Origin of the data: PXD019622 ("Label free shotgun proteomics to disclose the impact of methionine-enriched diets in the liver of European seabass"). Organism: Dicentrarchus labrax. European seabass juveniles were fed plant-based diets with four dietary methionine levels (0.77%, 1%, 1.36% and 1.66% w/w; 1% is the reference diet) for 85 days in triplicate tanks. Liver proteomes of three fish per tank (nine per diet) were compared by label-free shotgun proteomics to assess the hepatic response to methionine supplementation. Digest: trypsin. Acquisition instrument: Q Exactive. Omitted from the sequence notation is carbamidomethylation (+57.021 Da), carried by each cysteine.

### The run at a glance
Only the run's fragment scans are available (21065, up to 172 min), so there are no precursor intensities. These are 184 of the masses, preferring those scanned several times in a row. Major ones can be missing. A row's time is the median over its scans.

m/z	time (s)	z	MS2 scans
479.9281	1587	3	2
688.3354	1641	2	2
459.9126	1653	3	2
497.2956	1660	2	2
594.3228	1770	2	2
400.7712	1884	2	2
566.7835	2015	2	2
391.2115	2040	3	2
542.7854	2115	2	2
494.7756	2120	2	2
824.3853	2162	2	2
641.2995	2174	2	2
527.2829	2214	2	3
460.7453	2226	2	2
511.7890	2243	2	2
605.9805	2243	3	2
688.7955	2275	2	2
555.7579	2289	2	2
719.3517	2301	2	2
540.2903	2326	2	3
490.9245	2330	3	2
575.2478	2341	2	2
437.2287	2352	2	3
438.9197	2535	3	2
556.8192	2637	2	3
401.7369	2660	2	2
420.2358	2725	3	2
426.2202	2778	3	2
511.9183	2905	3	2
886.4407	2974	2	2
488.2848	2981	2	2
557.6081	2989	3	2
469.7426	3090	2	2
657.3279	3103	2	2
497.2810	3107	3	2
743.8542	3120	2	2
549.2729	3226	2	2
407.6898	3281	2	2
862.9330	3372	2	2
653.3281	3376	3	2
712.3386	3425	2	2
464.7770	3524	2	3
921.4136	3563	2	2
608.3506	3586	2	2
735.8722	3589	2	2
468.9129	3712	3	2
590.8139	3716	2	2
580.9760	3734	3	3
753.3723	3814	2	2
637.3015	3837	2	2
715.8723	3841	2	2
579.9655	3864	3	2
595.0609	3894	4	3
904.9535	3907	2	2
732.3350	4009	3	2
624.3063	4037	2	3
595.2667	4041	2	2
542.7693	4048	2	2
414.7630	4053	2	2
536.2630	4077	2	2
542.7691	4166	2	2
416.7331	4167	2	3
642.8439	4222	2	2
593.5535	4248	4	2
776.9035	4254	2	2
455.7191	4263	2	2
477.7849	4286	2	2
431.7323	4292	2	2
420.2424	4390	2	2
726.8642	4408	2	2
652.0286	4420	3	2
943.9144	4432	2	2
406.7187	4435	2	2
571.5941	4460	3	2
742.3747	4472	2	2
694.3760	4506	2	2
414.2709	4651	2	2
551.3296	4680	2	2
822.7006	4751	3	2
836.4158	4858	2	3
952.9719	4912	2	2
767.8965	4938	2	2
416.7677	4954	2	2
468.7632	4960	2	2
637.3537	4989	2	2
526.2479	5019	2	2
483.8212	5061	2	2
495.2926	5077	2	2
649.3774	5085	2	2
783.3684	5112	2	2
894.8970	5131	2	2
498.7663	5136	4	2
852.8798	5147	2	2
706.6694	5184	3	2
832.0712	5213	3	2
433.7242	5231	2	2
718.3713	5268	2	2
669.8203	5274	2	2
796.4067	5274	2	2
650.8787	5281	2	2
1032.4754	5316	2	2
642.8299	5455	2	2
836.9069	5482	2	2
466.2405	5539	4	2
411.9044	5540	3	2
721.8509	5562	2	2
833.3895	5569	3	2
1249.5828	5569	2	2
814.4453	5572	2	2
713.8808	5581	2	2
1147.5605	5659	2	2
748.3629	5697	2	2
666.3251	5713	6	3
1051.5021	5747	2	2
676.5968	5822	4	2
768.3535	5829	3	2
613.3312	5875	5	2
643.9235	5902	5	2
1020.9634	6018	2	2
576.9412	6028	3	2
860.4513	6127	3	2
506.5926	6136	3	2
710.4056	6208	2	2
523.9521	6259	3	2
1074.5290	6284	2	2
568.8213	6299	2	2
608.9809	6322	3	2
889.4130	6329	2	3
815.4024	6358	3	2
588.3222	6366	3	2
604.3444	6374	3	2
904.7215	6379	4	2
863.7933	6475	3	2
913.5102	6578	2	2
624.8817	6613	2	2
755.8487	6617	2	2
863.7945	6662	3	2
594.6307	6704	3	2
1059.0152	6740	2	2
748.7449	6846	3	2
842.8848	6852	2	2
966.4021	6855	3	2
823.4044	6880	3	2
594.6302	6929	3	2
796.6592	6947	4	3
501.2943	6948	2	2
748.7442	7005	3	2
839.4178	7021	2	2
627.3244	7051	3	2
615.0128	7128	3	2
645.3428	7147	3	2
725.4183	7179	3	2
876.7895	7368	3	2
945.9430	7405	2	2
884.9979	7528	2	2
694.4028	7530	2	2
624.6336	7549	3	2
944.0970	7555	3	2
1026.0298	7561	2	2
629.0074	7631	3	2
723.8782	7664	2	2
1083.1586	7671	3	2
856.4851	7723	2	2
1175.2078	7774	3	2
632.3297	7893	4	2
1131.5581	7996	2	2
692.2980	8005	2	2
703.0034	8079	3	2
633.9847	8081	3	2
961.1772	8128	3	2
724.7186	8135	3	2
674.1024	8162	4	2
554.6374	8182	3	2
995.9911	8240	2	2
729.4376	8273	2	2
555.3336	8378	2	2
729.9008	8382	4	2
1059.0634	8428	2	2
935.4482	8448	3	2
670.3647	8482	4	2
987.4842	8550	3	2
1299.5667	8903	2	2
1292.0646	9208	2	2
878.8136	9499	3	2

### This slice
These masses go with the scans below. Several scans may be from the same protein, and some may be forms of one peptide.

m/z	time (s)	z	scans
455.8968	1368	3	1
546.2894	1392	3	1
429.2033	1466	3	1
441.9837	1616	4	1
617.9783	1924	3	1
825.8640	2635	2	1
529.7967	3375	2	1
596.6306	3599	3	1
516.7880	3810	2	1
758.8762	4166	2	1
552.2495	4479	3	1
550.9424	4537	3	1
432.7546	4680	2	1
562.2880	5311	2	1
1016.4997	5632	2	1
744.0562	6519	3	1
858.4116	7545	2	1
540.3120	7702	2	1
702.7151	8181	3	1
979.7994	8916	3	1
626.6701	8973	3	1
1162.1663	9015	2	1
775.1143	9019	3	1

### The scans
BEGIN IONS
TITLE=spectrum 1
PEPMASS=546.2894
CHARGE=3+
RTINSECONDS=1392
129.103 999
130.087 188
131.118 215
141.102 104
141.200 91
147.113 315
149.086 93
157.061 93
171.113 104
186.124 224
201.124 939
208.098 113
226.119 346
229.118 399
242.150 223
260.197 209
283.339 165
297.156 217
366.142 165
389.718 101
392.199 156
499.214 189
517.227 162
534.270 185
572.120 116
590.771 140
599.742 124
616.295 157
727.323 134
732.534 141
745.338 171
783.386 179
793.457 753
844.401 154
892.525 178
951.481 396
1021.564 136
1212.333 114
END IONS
Assignment: VESDGKEVPEHAVLK (0.90)
From: Heterogeneous nuclear ribonucleoprotein U (hnrnpub, A0A8C4DD42)
Labelled peaks:
- y1 +K, 147.113
- y2 +L, 260.197
- y7, 793.457
- y8 +V, 892.525
- y9 +E, 1021.564
- b2 +VE, 229.118
- b6, 616.295
- b7 +E, 745.338
- b8 +V, 844.401
- y1-H2O, 129.103
- y1-NH3, 130.087
- b7-H2O, 727.323
- a2, 201.124
- int. AV, 171.113
- int. GK, 186.124
- int. PEHAV, 534.270

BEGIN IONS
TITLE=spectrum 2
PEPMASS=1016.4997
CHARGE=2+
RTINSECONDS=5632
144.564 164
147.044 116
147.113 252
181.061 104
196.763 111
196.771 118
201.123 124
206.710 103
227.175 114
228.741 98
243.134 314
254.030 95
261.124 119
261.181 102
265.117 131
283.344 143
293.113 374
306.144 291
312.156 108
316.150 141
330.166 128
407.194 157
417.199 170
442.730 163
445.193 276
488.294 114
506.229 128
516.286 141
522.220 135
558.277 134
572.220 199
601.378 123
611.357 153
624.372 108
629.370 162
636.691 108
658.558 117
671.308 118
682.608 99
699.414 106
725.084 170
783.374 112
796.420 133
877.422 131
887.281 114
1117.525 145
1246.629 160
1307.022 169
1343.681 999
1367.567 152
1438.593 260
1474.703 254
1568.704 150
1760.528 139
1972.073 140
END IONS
Assignment: LESDIMPLQQANSELSEK (0.90)
From: Nucleoprotein TPR (tprb, A0A8C4IXG9)
Labelled peaks:
- y1 +K, 147.113
- y8, 877.422
- y11 +LQQ, 1246.629
- y12 +P, 1343.681
- b2 +LE, 243.134
- b3 +S, 330.166
- b4 +D, 445.193
- b5 +I, 558.277
- b3-H2O, 312.156
- b6-H2O, 671.308
- a4, 417.199
- int. SDI, 316.150

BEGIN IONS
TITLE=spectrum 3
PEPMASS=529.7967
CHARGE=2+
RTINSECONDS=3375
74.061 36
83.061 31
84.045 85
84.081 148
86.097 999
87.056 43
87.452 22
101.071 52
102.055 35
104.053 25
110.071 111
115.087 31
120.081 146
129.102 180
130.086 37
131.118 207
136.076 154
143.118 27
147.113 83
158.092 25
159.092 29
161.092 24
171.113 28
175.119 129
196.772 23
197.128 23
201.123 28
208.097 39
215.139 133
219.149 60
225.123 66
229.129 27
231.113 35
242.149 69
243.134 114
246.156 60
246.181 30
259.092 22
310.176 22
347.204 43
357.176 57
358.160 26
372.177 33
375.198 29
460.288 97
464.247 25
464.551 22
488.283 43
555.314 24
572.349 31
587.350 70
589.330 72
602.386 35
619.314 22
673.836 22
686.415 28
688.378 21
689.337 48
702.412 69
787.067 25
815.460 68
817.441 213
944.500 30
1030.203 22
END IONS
Assignment: LQDLELTAR (0.99)
From: Mitochondrial ribosomal protein S28 (A0A8C4NSU1)
Labelled peaks:
- y1 +R, 175.119
- y2 +A, 246.156
- y3 +T, 347.204
- y4 +L, 460.288
- y5 +E, 589.330
- y6 +L, 702.412
- y7 +D, 817.441
- b2 +LQ, 242.149
- b3 +D, 357.176
- y1-NH3, 158.092
- y2-NH3, 229.129
- y8-H2O++, 464.247
- b2-NH3, 225.123
- int. LT-H2O, 197.128
- int. LT, 215.139
- int. LE, 243.134
- int. DLE, 358.160
- immonium T, 74.061
- immonium E-H2O, 84.045
- immonium L/I, 86.097
- immonium Q, 101.071
- immonium E, 102.055

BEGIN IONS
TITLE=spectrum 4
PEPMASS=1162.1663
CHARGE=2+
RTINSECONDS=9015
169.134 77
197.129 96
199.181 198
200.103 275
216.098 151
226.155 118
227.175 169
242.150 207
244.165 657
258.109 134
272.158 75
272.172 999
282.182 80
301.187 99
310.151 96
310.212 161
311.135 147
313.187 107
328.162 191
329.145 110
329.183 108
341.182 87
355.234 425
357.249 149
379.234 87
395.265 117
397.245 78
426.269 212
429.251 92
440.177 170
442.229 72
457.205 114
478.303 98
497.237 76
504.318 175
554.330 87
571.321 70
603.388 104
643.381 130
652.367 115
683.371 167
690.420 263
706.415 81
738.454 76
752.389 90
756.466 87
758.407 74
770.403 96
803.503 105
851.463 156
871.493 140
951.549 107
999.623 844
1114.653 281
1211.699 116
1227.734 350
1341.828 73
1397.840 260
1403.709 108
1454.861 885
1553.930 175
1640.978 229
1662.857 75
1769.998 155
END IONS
Assignment: LLQAQESVGGILDPVLSVFLPK (0.99)
From: Desmoplakin a (LOC127373778, A0A8C4HWH1)
Labelled peaks:
- y2 +PK, 244.165
- y3 +L, 357.249
- y4 +F, 504.318
- y5 +V, 603.388
- y6 +S, 690.420
- y7 +L, 803.503
- y9 +PV, 999.623
- y10 +D, 1114.653
- y11 +L, 1227.734
- y13 +GI, 1397.840
- y14 +G, 1454.861
- y15 +V, 1553.930
- y17 +ES, 1769.998
- b2 +LL, 227.175
- b3 +Q, 355.234
- b4 +A, 426.269
- b5 +Q, 554.330
- b6 +E, 683.371
- b7 +S, 770.403
- y2-H2O, 226.155
- b7-H2O, 752.389
- b8-H2O, 851.463
- a2, 199.181
- int. PV-CO, 169.134
- int. PV, 197.129
- int. QA, 200.103
- int. LQ, 242.150
- int. QE, 258.109
- int. PVL, 310.212
- int. AQE-H2O, 311.135
- int. LQA, 313.187
- int. QAQ, 328.162
- int. AQE, 329.145
- int. PVLS, 397.245
- int. QAQE, 457.205
- int. PVLSVF, 643.381

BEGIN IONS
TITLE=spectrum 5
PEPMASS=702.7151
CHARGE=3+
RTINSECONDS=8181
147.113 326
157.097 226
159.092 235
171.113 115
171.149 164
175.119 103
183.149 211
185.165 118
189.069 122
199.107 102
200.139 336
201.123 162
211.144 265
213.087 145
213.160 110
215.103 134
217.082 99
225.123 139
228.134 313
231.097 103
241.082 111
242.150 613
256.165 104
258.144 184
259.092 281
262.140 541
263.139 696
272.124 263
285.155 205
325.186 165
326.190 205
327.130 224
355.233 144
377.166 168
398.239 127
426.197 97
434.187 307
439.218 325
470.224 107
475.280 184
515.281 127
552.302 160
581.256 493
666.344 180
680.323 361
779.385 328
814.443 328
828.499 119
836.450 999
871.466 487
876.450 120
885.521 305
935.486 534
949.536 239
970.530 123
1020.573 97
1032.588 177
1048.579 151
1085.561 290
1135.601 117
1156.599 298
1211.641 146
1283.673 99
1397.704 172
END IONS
Assignment: KGTDLWLGVDALGLNIYEK as its M+1 isotope (0.90)
From: Ezrin a (ezra, A0A8C4NRF9)
Labelled peaks:
- y1 +K, 147.113
- y3 +YE, 439.218
- y4 +I, 552.302
- y5 +N, 666.344
- y7 +GL, 836.450
- y8 +L, 949.536
- y9 +A, 1020.573
- y10 +D, 1135.601
- b5, 515.281
- b5++, 258.144
- b7 +WL, 814.443
- b8 +G, 871.466
- b9 +V, 970.530
- b10 +D, 1085.561
- b11 +A, 1156.599
- int. ALG, 242.150
- int. GVD, 272.124
- int. GLN, 285.155
- int. ALGL, 355.233
- int. LGLN, 398.239
- immonium W, 159.092

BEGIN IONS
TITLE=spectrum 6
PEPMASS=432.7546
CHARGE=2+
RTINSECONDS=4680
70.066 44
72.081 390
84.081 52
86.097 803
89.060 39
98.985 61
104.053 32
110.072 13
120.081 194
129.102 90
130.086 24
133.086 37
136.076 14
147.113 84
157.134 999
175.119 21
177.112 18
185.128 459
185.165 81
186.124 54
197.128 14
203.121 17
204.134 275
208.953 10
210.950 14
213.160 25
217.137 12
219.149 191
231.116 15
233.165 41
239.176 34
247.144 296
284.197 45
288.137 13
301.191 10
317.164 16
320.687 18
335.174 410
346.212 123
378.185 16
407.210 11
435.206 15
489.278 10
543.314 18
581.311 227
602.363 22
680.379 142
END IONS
Assignment: ALVFVMGK (0.99)
From: Profilin (LOC127349888, A0A8C4E2W3)
Labelled peaks:
- y1 +K, 147.113
- y2 +G, 204.134
- y3 +M, 335.174
- y5 +FV, 581.311
- y6 +V, 680.379
- b2 +AL, 185.128
- b3 +V, 284.197
- y1-H2O, 129.102
- y1-NH3, 130.086
- y2-H2O, 186.124
- y3-H2O, 317.164
- a2, 157.134
- int. LV-CO, 185.165
- int. VM-CO, 203.121
- int. LV, 213.160
- int. VF-CO, 219.149
- int. VM, 231.116
- int. VF, 247.144
- int. VMG, 288.137
- int. VFV, 346.212
- int. FVM, 378.185
- int. FVMG, 435.206
- immonium V, 72.081
- immonium K-NH3, 84.081
- immonium L/I, 86.097
- immonium M, 104.053
- immonium F, 120.081

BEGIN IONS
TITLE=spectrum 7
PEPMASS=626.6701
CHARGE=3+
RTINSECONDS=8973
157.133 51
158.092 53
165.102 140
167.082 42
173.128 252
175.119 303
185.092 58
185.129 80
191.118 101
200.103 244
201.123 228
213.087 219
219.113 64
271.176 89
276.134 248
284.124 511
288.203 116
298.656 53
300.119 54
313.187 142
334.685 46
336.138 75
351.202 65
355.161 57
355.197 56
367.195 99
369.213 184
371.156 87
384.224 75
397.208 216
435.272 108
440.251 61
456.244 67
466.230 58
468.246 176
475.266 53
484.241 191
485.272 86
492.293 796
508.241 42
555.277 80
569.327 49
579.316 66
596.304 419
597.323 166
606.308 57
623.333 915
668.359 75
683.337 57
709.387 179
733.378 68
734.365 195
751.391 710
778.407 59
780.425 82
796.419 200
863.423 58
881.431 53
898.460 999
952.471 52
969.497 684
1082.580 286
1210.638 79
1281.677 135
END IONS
Assignment: LSPDAIAQLAFQMGFLR (0.99)
From: Carnitine O-palmitoyltransferase 2, mitochondrial (cpt2, A0A8C4GJM7)
Labelled peaks:
- y1 +R, 175.119
- y2 +L, 288.203
- y3 +F, 435.272
- y4 +G, 492.293
- y5 +M, 623.333
- y6 +Q, 751.391
- y7 +F, 898.460
- y8 +A, 969.497
- y9 +L, 1082.580
- y10 +Q, 1210.638
- y11 +A, 1281.677
- b2 +LS, 201.123
- b5 +PDA, 484.241
- b6 +I, 597.323
- b7 +A, 668.359
- b8 +Q, 796.419
- y1-NH3, 158.092
- y2-NH3, 271.176
- y4-NH3, 475.266
- y5-NH3, 606.308
- y6-NH3, 734.365
- y7-NH3, 881.431
- y8-NH3, 952.471
- b5-H2O, 466.230
- b6-H2O, 579.316
- b8-H2O, 778.407
- a2, 173.128
- a5, 456.244
- a6, 569.327
- int. AI-CO, 157.133
- int. SP-H2O, 167.082
- int. SP, 185.092
- int. AI, 185.129
- int. AF-CO, 191.118
- int. AQ, 200.103
- int. PD, 213.087
- int. AF, 219.113
- int. FQ, 276.134
- int. PDA, 284.124
- int. SPD, 300.119
- int. IAQ, 313.187
- int. MGF, 336.138
- int. SPDA, 371.156
- int. AIAQ, 384.224
- int. PDAI, 397.208
- int. PDAIA, 468.246
- int. PDAIAQ, 596.304

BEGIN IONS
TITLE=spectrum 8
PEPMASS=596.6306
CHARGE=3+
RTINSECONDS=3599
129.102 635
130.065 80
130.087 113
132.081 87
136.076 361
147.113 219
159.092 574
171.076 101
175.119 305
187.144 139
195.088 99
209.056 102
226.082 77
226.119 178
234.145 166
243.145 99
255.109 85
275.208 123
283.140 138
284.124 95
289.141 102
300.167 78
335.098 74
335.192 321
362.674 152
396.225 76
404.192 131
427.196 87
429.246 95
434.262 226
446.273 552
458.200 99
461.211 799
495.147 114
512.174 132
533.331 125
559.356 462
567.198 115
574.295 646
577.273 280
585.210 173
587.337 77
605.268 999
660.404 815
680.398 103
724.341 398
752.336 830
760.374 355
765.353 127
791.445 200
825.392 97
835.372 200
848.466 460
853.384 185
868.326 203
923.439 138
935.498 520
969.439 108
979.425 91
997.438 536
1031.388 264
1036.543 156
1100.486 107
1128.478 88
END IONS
Assignment: DREGFFTSGMTLGNKK (0.99)
From: Profilin (LOC127349888, A0A8C4E2W3)
Labelled peaks:
- y1 +K, 147.113
- y2 +K, 275.208
- y4 +GN, 446.273
- y5 +L, 559.356
- y6 +T, 660.404
- y7 +M, 791.445
- y7++, 396.225
- y8 +G, 848.466
- y9 +S, 935.498
- y10 +T, 1036.543
- b4, 458.200
- b5 +F, 605.268
- b6 +F, 752.336
- b7 +T, 853.384
- b7++, 427.196
- b9 +SG, 997.438
- b10 +M, 1128.478
- y1-H2O, 129.102
- y1-NH3, 130.087
- y4-NH3, 429.246
- b2-NH3, 255.109
- b7-H2O, 835.372
- b9-H2O, 979.425
- a5, 577.273
- a6, 724.341
- a7, 825.392
- a9, 969.439
- a10, 1100.486
- int. NK, 243.145
- int. GNK, 300.167
Likely co-fragmented peptide: GHCETPGEYWLGNDR (3+), giving y1 175.119, b2 195.088, y3 404.192, y4 461.211, y5 574.295, b5 585.210, y6 760.374, b8 868.326, y7 923.439, b9 1031.388

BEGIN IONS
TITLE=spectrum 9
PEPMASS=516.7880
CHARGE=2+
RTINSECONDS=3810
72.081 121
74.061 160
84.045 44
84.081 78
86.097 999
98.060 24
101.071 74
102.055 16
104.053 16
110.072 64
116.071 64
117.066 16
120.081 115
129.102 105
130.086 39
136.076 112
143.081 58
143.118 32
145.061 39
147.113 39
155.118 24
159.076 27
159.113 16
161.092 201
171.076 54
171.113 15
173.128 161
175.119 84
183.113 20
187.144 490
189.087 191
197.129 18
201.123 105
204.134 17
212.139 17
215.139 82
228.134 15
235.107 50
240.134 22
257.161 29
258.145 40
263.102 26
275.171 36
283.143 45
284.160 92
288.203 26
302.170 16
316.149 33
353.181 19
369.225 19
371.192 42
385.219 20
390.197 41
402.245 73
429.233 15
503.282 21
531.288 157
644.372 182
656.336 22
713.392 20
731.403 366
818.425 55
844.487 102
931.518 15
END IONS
Assignment: TSLSIENLR (0.99)
From: Ig-like domain-containing protein (LOC127360700, A0A8P4GH43)
Labelled peaks:
- y1 +R, 175.119
- y2 +L, 288.203
- y3 +N, 402.245
- y4 +E, 531.288
- y5 +I, 644.372
- y6 +S, 731.403
- y7 +L, 844.487
- y8 +S, 931.518
- b2 +TS, 189.087
- b3 +L, 302.170
- y3-NH3, 385.219
- y6-H2O, 713.392
- b2-H2O, 171.076
- b3-H2O, 284.160
- b4-H2O, 371.192
- a1, 74.061
- a2, 161.092
- int. SL-CO, 173.128
- int. SL-H2O, 183.113
- int. SL, 201.123
- int. NL, 228.134
- immonium E-H2O, 84.045
- immonium L/I, 86.097
- immonium E, 102.055

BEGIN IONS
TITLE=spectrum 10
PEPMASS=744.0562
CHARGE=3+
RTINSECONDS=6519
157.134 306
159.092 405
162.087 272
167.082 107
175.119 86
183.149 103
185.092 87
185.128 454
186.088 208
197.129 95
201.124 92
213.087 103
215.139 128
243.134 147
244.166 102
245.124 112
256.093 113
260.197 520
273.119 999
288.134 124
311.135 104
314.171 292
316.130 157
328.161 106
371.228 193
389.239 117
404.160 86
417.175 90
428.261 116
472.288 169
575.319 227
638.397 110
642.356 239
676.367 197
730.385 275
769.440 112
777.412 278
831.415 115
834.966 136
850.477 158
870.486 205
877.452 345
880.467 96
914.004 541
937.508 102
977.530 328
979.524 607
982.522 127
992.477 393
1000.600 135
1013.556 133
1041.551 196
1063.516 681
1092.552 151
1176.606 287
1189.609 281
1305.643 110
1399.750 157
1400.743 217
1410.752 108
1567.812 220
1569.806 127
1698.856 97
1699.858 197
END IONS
Assignment: SGQMSAIRPLPDSLTTWEIK (0.99)
From: Complement component 5 (A0A8P4K0Z8)
Labelled peaks:
- y2 +IK, 260.197
- y3 +E, 389.239
- y4 +W, 575.319
- y5 +T, 676.367
- y6 +T, 777.412
- y8 +SL, 977.530
- y9 +D, 1092.552
- y10 +P, 1189.609
- y12 +PL, 1399.750
- y14++ +IR, 834.966
- y15++ +A, 870.486
- y16++ +S, 914.004
- y17++ +M, 979.524
- b3 +SGQ, 273.119
- b4 +M, 404.160
- b8, 831.415
- b10 +PL, 1041.551
- y3-H2O, 371.228
- b3-NH3, 256.093
- a3, 245.124
- a10, 1013.556
- int. AI-CO, 157.134
- int. PD-CO, 185.092
- int. AI, 185.128
- int. GQ, 186.088
- int. LT-H2O, 197.129
- int. SL, 201.124
- int. PD, 213.087
- int. LT, 215.139
- int. EI, 243.134
- int. TW, 288.134
- int. WE, 316.130
- int. TWE, 417.175
- int. SAIR, 428.261
- immonium W, 159.092
- y12 M+1, 1400.743

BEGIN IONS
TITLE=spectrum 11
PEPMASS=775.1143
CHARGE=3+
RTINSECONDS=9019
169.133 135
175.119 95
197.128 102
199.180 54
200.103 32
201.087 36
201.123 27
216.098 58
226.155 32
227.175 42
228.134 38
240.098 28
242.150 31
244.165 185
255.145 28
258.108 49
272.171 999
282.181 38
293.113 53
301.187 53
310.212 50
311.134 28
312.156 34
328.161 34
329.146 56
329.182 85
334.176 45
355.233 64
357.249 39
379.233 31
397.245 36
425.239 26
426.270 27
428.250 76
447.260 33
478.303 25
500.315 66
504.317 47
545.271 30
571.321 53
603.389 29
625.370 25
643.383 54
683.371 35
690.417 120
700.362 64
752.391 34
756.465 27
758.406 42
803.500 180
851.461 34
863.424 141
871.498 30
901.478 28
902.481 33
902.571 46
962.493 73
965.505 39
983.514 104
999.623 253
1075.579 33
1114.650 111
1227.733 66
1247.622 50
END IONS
Same neutral mass as scan 4, at another charge and at about the same time. Recurring here: scan 4's y3, y4, y5, y6, y7, y9, y10 and y11.
Assignment: LLQAQESVGGILDPVLSVFLPK (0.99)
From: Desmoplakin a (LOC127373778, A0A8C4HWH1)
Labelled peaks:
- y2 +PK, 244.165
- y3 +L, 357.249
- y4 +F, 504.317
- y5 +V, 603.389
- y6 +S, 690.417
- y7 +L, 803.500
- y8 +V, 902.571
- y9 +P, 999.623
- y9++, 500.315
- y10 +D, 1114.650
- y11 +L, 1227.733
- b2 +LL, 227.175
- b3 +Q, 355.233
- b4 +A, 426.270
- b6 +QE, 683.371
- b10, 983.514
- y2-H2O, 226.155
- b7-H2O, 752.391
- b8-H2O, 851.461
- b10-H2O, 965.505
- a2, 199.180
- int. GGI, 228.134
- int. PVL, 310.212
- int. AQE-H2O, 311.134
- int. DPV, 312.156
- int. QAQ, 328.161
- int. AQE, 329.146
- int. SVF, 334.176
- int. PVLS, 397.245
- int. LDPV, 425.239
- int. LSVF, 447.260
- int. PVLSVF, 643.383

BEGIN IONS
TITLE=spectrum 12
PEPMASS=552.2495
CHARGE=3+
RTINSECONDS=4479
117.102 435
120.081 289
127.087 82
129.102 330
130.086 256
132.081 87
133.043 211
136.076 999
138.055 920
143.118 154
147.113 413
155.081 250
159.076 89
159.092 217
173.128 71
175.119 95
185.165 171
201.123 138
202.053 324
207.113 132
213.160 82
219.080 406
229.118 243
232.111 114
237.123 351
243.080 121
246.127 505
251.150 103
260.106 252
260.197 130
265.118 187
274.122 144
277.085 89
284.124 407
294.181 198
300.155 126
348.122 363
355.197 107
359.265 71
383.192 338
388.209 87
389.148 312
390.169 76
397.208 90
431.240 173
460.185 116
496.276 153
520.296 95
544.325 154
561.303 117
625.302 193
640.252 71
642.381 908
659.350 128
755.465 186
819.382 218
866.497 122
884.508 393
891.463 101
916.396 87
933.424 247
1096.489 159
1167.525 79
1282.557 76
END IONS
Assignment: VCLDAYNCDLHFK (0.99)
From: Heterogeneous nuclear ribonucleoprotein U (hnrnpub, A0A8C4DD42)
Labelled peaks:
- y1 +K, 147.113
- y2 +F, 294.181
- y3 +H, 431.240
- y4 +L, 544.325
- y5 +D, 659.350
- y6 +C, 819.382
- y7 +N, 933.424
- y8 +Y, 1096.489
- y9 +A, 1167.525
- y10 +D, 1282.557
- b2 +VC, 260.106
- y1-H2O, 129.102
- y1-NH3, 130.086
- y7-NH3, 916.396
- a2, 232.111
- int. LDA, 300.155
- int. CLD, 389.148
- int. CLDA, 460.185
- immonium F, 120.081
- immonium C(cam), 133.043
- immonium Y, 136.076
Likely co-fragmented peptide: AM[Oxidation]ELPADVIK (2+), giving b2 219.080, y2 260.197, b3 348.122, y3 359.265, y6 642.381, y7 755.465, y8 884.508

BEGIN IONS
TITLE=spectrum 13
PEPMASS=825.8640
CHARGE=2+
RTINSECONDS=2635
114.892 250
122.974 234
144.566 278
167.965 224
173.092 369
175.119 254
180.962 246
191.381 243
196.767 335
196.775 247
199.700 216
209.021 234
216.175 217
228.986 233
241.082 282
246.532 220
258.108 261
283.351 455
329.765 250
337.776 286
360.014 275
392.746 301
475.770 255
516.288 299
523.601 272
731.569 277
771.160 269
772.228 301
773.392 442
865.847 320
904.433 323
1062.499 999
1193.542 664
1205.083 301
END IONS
Assignment: AEQEMGTMEQNINR (0.90)
From: Leucine-rich repeat flightless-interacting protein 2 (lrrfip2, A0A8C4EQE8)
Labelled peaks:
- y1 +R, 175.119
- y4 +NIN, 516.288
- y6 +EQ, 773.392
- y7 +M, 904.433
- y9 +GT, 1062.499
- y10 +M, 1193.542
- a2, 173.092

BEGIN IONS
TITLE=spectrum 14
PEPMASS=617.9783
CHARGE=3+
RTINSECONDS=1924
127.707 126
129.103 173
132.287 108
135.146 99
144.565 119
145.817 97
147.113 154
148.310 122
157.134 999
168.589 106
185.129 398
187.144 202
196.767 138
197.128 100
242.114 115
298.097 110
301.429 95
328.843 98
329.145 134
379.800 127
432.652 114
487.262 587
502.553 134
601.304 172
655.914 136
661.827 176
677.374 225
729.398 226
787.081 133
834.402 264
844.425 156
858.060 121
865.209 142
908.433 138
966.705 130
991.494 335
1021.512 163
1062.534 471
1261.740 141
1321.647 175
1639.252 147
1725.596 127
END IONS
Assignment: ALSSTASTAAFDKNPQSR (0.90)
From: Selenocysteine-specific elongation factor (eefsec, A0A8C4F7U8)
Labelled peaks:
- y4, 487.262
- y5 +N, 601.304
- y6 +K, 729.398
- y7 +D, 844.425
- y8 +F, 991.494
- y9 +A, 1062.534
- y12 +STA, 1321.647
- y16++, 834.402
- b2 +AL, 185.129
- a2, 157.134

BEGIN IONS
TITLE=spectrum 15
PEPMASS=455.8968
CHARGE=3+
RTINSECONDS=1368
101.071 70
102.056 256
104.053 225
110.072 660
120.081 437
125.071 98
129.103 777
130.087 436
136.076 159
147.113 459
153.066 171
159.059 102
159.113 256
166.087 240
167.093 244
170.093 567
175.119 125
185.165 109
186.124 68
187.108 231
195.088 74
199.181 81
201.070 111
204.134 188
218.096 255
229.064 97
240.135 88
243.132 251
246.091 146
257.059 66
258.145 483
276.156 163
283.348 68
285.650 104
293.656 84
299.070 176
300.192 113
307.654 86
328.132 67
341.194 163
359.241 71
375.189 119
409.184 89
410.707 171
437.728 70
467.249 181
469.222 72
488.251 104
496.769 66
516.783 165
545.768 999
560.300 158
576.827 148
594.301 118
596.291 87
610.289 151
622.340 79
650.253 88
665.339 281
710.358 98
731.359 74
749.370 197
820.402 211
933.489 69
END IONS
Assignment: RGRDELFTDEK (0.95)
From: Carnitine O-palmitoyltransferase 2, mitochondrial (cpt2, A0A8C4GJM7)
Labelled peaks:
- y1 +K, 147.113
- y2 +E, 276.156
- b4++, 243.132
- b5++ +E, 307.654
- b7++ +LF, 437.728
- b8++ +T, 488.251
- b9++ +D, 545.768
- b10++ +E, 610.289
- y1-H2O, 129.103
- y1-NH3, 130.087
- y2-H2O, 258.145
- b4-H2O, 467.249
- b5-H2O, 596.291
- b6-NH3, 710.358
- immonium E, 102.056
- immonium F, 120.081

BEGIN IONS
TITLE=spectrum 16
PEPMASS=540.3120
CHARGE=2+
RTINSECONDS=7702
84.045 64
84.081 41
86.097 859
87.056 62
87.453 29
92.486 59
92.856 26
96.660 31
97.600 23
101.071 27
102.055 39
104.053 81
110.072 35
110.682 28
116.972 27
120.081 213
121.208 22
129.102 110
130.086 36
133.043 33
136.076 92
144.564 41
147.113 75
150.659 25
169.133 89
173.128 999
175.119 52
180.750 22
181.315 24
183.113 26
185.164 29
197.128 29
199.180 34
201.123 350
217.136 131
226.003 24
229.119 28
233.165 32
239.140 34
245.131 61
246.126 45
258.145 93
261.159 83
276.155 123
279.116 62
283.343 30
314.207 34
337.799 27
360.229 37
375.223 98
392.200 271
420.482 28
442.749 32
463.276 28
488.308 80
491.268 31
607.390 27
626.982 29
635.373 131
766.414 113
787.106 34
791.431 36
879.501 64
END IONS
Assignment: SLLMFLVEK (0.99)
From: Coiled-coil domain-containing protein 22 (A0A8C4HKE9)
Labelled peaks:
- y1 +K, 147.113
- y2 +E, 276.155
- y3 +V, 375.223
- y4 +L, 488.308
- y5 +F, 635.373
- y6 +M, 766.414
- y7 +L, 879.501
- b2 +SL, 201.123
- b3 +L, 314.207
- y1-H2O, 129.102
- y1-NH3, 130.086
- y2-H2O, 258.145
- b2-H2O, 183.113
- a2, 173.128
- int. LM-CO, 217.136
- int. VE, 229.119
- int. FL-CO, 233.165
- int. LM, 245.131
- int. FL, 261.159
- int. MF, 279.116
- int. FLV, 360.229
- int. LMF, 392.200
- int. MFLV, 491.268
- immonium E-H2O, 84.045
- immonium K-NH3, 84.081
- immonium L/I, 86.097
- immonium E, 102.055
- immonium M, 104.053
- immonium F, 120.081

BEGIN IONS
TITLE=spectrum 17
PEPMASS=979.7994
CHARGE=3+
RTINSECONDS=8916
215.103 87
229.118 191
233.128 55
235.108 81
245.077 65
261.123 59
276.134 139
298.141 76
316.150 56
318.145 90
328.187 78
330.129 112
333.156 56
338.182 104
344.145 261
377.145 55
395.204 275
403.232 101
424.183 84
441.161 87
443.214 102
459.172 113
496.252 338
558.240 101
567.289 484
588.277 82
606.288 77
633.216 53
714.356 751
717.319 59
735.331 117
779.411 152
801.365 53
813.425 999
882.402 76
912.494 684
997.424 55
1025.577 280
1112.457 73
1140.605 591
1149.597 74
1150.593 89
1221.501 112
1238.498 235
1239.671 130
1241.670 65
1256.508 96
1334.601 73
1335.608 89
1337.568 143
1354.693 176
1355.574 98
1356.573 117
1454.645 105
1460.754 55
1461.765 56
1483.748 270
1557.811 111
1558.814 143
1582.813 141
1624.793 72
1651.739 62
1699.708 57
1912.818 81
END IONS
Assignment: FQGSSVEFDDGSVVEDVDLVVFATGYR (0.99)
From: Flavin-containing monooxygenase (A0A8C4GFU2)
Labelled peaks:
- y2 +YR, 338.182
- y3 +G, 395.204
- y4 +T, 496.252
- y5 +A, 567.289
- y6 +F, 714.356
- y7 +V, 813.425
- y8 +V, 912.494
- y9 +L, 1025.577
- y10 +D, 1140.605
- y11 +V, 1239.671
- y12 +D, 1354.693
- y13 +E, 1483.748
- y14 +V, 1582.813
- b2 +FQ, 276.134
- b3 +G, 333.156
- b6 +SSV, 606.288
- b7 +E, 735.331
- b8 +F, 882.402
- b9 +D, 997.424
- b10 +D, 1112.457
- b12 +GS, 1256.508
- b13 +V, 1355.574
- b14 +V, 1454.645
- b18, 1912.818
- b6-H2O, 588.277
- b7-H2O, 717.319
- b12-H2O, 1238.498
- b13-H2O, 1337.568
- int. DV, 215.103
- int. VE, 229.118
- int. ED, 245.077
- int. SVE-H2O, 298.141
- int. SVE, 316.150
- int. VVE, 328.187
- int. DVD, 330.129
- int. VED, 344.145
- int. VVED, 443.214
- int. EDVD, 459.172
- b13 M+1, 1356.573

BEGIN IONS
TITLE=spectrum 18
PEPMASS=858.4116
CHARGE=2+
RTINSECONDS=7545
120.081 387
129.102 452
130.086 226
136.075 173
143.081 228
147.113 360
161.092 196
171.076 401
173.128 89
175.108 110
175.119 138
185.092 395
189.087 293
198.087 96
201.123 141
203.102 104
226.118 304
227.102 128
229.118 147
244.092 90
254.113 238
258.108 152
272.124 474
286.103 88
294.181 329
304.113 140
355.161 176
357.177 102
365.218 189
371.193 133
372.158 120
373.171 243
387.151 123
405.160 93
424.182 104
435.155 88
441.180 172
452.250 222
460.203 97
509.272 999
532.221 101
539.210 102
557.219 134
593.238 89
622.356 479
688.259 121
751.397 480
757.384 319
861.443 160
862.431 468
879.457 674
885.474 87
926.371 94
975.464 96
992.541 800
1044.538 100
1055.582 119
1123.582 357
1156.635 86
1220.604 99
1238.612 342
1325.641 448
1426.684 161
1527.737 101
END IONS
Assignment: STTTSDMIQEIGSAFK (0.99)
From: ATP-dependent (S)-NAD(P)H-hydrate dehydratase (naxd, A0A8P4G1N8)
Labelled peaks:
- y1 +K, 147.113
- y2 +F, 294.181
- y3 +A, 365.218
- y4 +S, 452.250
- y5 +G, 509.272
- y6 +I, 622.356
- y7 +E, 751.397
- y8 +Q, 879.457
- y9 +I, 992.541
- y10 +M, 1123.582
- y11 +D, 1238.612
- y12 +S, 1325.641
- y13 +T, 1426.684
- y14 +T, 1527.737
- b2 +ST, 189.087
- b6, 593.238
- y1-H2O, 129.102
- y1-NH3, 130.086
- y8-H2O, 861.443
- y8-NH3, 862.431
- y11-H2O, 1220.604
- b2-H2O, 171.076
- b3-H2O, 272.124
- b4-H2O, 373.171
- b5-H2O, 460.203
- a2, 161.092
- int. TT-CO, 175.108
- int. TT-H2O, 185.092
- int. TT, 203.102
- int. QE, 258.108
- int. TSD-H2O, 286.103
- int. TSD, 304.113
- int. IQE, 371.193
- int. TTSD, 405.160
- int. TSDM, 435.155
- immonium F, 120.081

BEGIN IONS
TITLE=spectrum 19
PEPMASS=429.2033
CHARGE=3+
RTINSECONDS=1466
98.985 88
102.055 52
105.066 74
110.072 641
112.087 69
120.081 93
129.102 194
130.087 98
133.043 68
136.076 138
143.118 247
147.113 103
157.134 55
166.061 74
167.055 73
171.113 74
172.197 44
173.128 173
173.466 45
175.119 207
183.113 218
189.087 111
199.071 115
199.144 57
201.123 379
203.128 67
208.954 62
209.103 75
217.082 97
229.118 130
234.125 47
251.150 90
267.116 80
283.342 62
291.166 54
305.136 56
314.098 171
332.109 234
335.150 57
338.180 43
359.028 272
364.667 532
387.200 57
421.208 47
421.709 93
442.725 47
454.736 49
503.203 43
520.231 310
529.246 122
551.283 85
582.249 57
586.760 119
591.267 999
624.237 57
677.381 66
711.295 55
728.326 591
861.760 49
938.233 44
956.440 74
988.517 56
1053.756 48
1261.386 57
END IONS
Assignment: LDTDIHANACR (0.99)
From: Selenocysteine-specific elongation factor (eefsec, A0A8C4F7U8)
Labelled peaks:
- y1 +R, 175.119
- y2 +C, 335.150
- y4 +NA, 520.231
- y5 +A, 591.267
- y6 +H, 728.326
- y6++, 364.667
- y7++ +I, 421.208
- y8 +D, 956.440
- y9++ +T, 529.246
- y10++ +D, 586.760
- b2 +LD, 229.118
- y4-NH3, 503.203
- y6-NH3, 711.295
- a2, 201.123
- int. DT-CO, 189.087
- int. DT-H2O, 199.071
- int. HA, 209.103
- int. DT, 217.082
- int. IH, 251.150
- int. DTD-H2O, 314.098
- int. DTD, 332.109
- immonium H, 110.072
- immonium R-NH3, 112.087
- immonium C(cam), 133.043

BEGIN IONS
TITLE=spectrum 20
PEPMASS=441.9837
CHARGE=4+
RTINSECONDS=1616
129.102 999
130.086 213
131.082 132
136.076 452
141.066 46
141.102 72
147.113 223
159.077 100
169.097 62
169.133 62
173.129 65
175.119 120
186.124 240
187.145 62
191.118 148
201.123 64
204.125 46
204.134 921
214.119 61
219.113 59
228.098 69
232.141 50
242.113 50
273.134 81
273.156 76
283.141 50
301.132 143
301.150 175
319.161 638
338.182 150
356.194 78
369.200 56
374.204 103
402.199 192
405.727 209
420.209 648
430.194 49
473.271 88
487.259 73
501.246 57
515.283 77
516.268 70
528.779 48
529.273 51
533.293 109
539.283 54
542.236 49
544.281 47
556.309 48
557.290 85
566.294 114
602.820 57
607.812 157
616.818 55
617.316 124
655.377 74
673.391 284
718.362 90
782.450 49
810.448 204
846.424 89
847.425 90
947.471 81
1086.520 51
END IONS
Assignment: no confident match

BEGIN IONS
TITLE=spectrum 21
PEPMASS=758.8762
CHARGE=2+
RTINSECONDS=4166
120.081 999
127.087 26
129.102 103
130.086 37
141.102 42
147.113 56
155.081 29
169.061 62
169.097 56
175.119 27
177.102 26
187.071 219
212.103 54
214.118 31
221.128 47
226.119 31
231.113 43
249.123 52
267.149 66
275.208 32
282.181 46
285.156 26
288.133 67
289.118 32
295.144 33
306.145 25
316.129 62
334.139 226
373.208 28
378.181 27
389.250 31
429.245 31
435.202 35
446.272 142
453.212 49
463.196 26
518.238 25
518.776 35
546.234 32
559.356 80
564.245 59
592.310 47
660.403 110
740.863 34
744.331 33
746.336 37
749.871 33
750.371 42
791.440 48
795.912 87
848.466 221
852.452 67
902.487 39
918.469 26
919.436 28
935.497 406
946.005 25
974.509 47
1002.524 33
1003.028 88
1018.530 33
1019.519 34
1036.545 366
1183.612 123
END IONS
Relative to scan 8, this peptide measures about 271.13 Da lighter. Shared peaks include scan 8's y2, y4, y5, y6, y7, y8, y9 and y10. Moved by the same mass: that scan's b4 to 187.071 (b2 here), b5 to 334.139 (b3 here).
Assignment: EGFFTSGMTLGNKK (0.99)
From: Profilin (LOC127349888, A0A8C4E2W3)
Labelled peaks:
- y1 +K, 147.113
- y2 +K, 275.208
- y3 +N, 389.250
- y4 +G, 446.272
- y5 +L, 559.356
- y6 +T, 660.403
- y7 +M, 791.440
- y8 +G, 848.466
- y9 +S, 935.497
- y10 +T, 1036.545
- y10++, 518.776
- y11 +F, 1183.612
- y11++, 592.310
- b2 +EG, 187.071
- b3 +F, 334.139
- y1-H2O, 129.102
- y1-NH3, 130.086
- y4-NH3, 429.245
- y9-NH3, 918.469
- y10-H2O, 1018.530
- y10-NH3, 1019.519
- b2-H2O, 169.061
- b3-H2O, 316.129
- b4-H2O, 463.196
- b5-H2O, 564.245
- a3, 306.145
- parent-H2O++, 749.871
- int. FT-CO, 221.128
- int. FT-H2O, 231.113
- int. FT, 249.123
- int. FF-CO, 267.149
- int. LGN, 285.156
- int. FF, 295.144
- int. GFFT, 453.212
- immonium F, 120.081
- parent-H2O++ M+1, 750.371

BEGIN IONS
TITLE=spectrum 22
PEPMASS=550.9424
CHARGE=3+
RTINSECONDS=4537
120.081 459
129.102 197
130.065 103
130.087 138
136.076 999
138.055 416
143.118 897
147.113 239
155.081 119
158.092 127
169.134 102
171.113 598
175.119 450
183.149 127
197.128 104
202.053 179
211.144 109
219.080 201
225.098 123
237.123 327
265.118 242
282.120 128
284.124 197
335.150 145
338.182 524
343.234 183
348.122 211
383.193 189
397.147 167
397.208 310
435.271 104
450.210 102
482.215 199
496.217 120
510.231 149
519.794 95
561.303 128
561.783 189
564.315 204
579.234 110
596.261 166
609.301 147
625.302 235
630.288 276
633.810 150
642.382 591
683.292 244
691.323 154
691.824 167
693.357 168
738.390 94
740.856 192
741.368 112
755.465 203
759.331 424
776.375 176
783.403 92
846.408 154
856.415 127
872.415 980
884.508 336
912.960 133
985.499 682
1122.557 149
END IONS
Assignment: VAVDGSHLLEYEYR (0.99)
From: Galectin (lgals3a, A0A8C4IQQ3)
Labelled peaks:
- y1 +R, 175.119
- y2 +Y, 338.182
- y4 +YE, 630.288
- y5 +E, 759.331
- y6 +L, 872.415
- y7 +L, 985.499
- y8 +H, 1122.557
- y8++, 561.783
- y10++ +GS, 633.810
- y11++ +D, 691.323
- y12++ +V, 740.856
- y13++ +A, 776.375
- b2 +VA, 171.113
- y1-NH3, 158.092
- a2, 143.118
- int. SH, 225.098
- int. GSH, 282.120
- int. DGSH, 397.147
- immonium Y, 136.076
- y11++ M+1, 691.824
Likely co-fragmented peptide: AM[Oxidation]ELPADVIK (2+), giving y1 147.113, b2 219.080, b3 348.122, y6 642.382, y7 755.465, y8 884.508

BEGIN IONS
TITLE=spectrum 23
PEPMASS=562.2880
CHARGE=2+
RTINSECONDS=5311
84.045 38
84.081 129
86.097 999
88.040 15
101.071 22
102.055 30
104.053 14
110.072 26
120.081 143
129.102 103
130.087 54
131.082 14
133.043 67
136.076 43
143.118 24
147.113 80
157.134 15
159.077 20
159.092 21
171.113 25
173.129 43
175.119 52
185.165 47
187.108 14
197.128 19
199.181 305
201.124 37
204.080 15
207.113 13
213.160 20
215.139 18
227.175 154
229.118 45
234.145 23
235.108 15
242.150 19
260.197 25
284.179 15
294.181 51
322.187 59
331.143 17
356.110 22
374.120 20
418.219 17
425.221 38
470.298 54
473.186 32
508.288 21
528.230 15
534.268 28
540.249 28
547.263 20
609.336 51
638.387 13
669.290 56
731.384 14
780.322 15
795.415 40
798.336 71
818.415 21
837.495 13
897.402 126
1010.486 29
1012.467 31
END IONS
Assignment: ILVEEDMFK (0.99)
From: Galectin (lgals3a, A0A8C4IQQ3)
Labelled peaks:
- y1 +K, 147.113
- y2 +F, 294.181
- y3 +M, 425.221
- y4 +D, 540.249
- y5 +E, 669.290
- y6 +E, 798.336
- y7 +V, 897.402
- y8 +L, 1010.486
- b2 +IL, 227.175
- y1-H2O, 129.102
- y1-NH3, 130.087
- y6-H2O, 780.322
- a2, 199.181
- int. LV-CO, 185.165
- int. VE-CO, 201.124
- int. LV, 213.160
- int. VE, 229.118
- int. EED-H2O, 356.110
- int. EED, 374.120
- int. VEED, 473.186
- immonium E-H2O, 84.045
- immonium K-NH3, 84.081
- immonium L/I, 86.097
- immonium D, 88.040
- immonium E, 102.055
- immonium M, 104.053
- immonium F, 120.081

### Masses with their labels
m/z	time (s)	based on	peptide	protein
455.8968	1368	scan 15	RGRDELFTDEK	cpt2
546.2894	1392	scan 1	VESDGKEVPEHAVLK	hnrnpub
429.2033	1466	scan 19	LDTDIHANACR	eefsec
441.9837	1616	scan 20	unassigned	-
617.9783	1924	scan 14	ALSSTASTAAFDKNPQSR	eefsec
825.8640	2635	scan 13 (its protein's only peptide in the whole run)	AEQEMGTMEQNINR	lrrfip2 (rests on one peptide)
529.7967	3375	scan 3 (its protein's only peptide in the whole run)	LQDLELTAR	Mitochondrial ribosomal protein S28 (A0A8C4NSU1) (rests on one peptide)
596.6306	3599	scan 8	DREGFFTSGMTLGNKK	Profilin (A0A8C4E2W3)
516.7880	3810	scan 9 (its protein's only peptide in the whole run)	TSLSIENLR	Ig-like domain-containing protein (A0A8P4GH43) (rests on one peptide)
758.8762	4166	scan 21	EGFFTSGMTLGNKK	Profilin (A0A8C4E2W3)
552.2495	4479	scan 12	VCLDAYNCDLHFK	hnrnpub
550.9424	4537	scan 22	VAVDGSHLLEYEYR	lgals3a
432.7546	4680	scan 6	ALVFVMGK	Profilin (A0A8C4E2W3)
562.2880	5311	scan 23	ILVEEDMFK	lgals3a
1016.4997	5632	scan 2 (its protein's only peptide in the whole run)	LESDIMPLQQANSELSEK	tprb (rests on one peptide)
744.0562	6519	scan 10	SGQMSAIRPLPDSLTTWEIK	Complement component 5 (A0A8P4K0Z8)
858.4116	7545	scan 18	STTTSDMIQEIGSAFK	naxd
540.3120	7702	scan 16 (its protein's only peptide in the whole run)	SLLMFLVEK	Coiled-coil domain-containing protein 22 (A0A8C4HKE9) (rests on one peptide)
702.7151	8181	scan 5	KGTDLWLGVDALGLNIYEK as its M+1 isotope	ezra
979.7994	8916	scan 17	FQGSSVEFDDGSVVEDVDLVVFATGYR	Flavin-containing monooxygenase (A0A8C4GFU2)
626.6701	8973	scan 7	LSPDAIAQLAFQMGFLR	cpt2
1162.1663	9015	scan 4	LLQAQESVGGILDPVLSVFLPK	Desmoplakin a (A0A8C4HWH1)
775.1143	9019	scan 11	LLQAQESVGGILDPVLSVFLPK	Desmoplakin a (A0A8C4HWH1)

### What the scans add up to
- Scans 1 and 12: 2 peptides of Heterogeneous nuclear ribonucleoprotein U (hnrnpub, A0A8C4DD42). These scans cover residues 216-228 and 549-563 of its 813 residues.
- Scans 6, 8 and 21: 3 peptides of Profilin (LOC127349888, A0A8C4E2W3). These scans cover residues 54-69 and 108-115 of its 139 residues.
- Scans 7 and 15: 2 peptides of Carnitine O-palmitoyltransferase 2, mitochondrial (cpt2, A0A8C4GJM7). These scans cover residues 238-248 and 470-486 of its 666 residues.
- Scans 14 and 19: 2 peptides of Selenocysteine-specific elongation factor (eefsec, A0A8C4F7U8). These scans cover residues 32-49 and 425-435 of its 585 residues.
- Scans 22 and 23: 2 peptides of Galectin (lgals3a, A0A8C4IQQ3). These scans cover residues 333-355 of its 381 residues.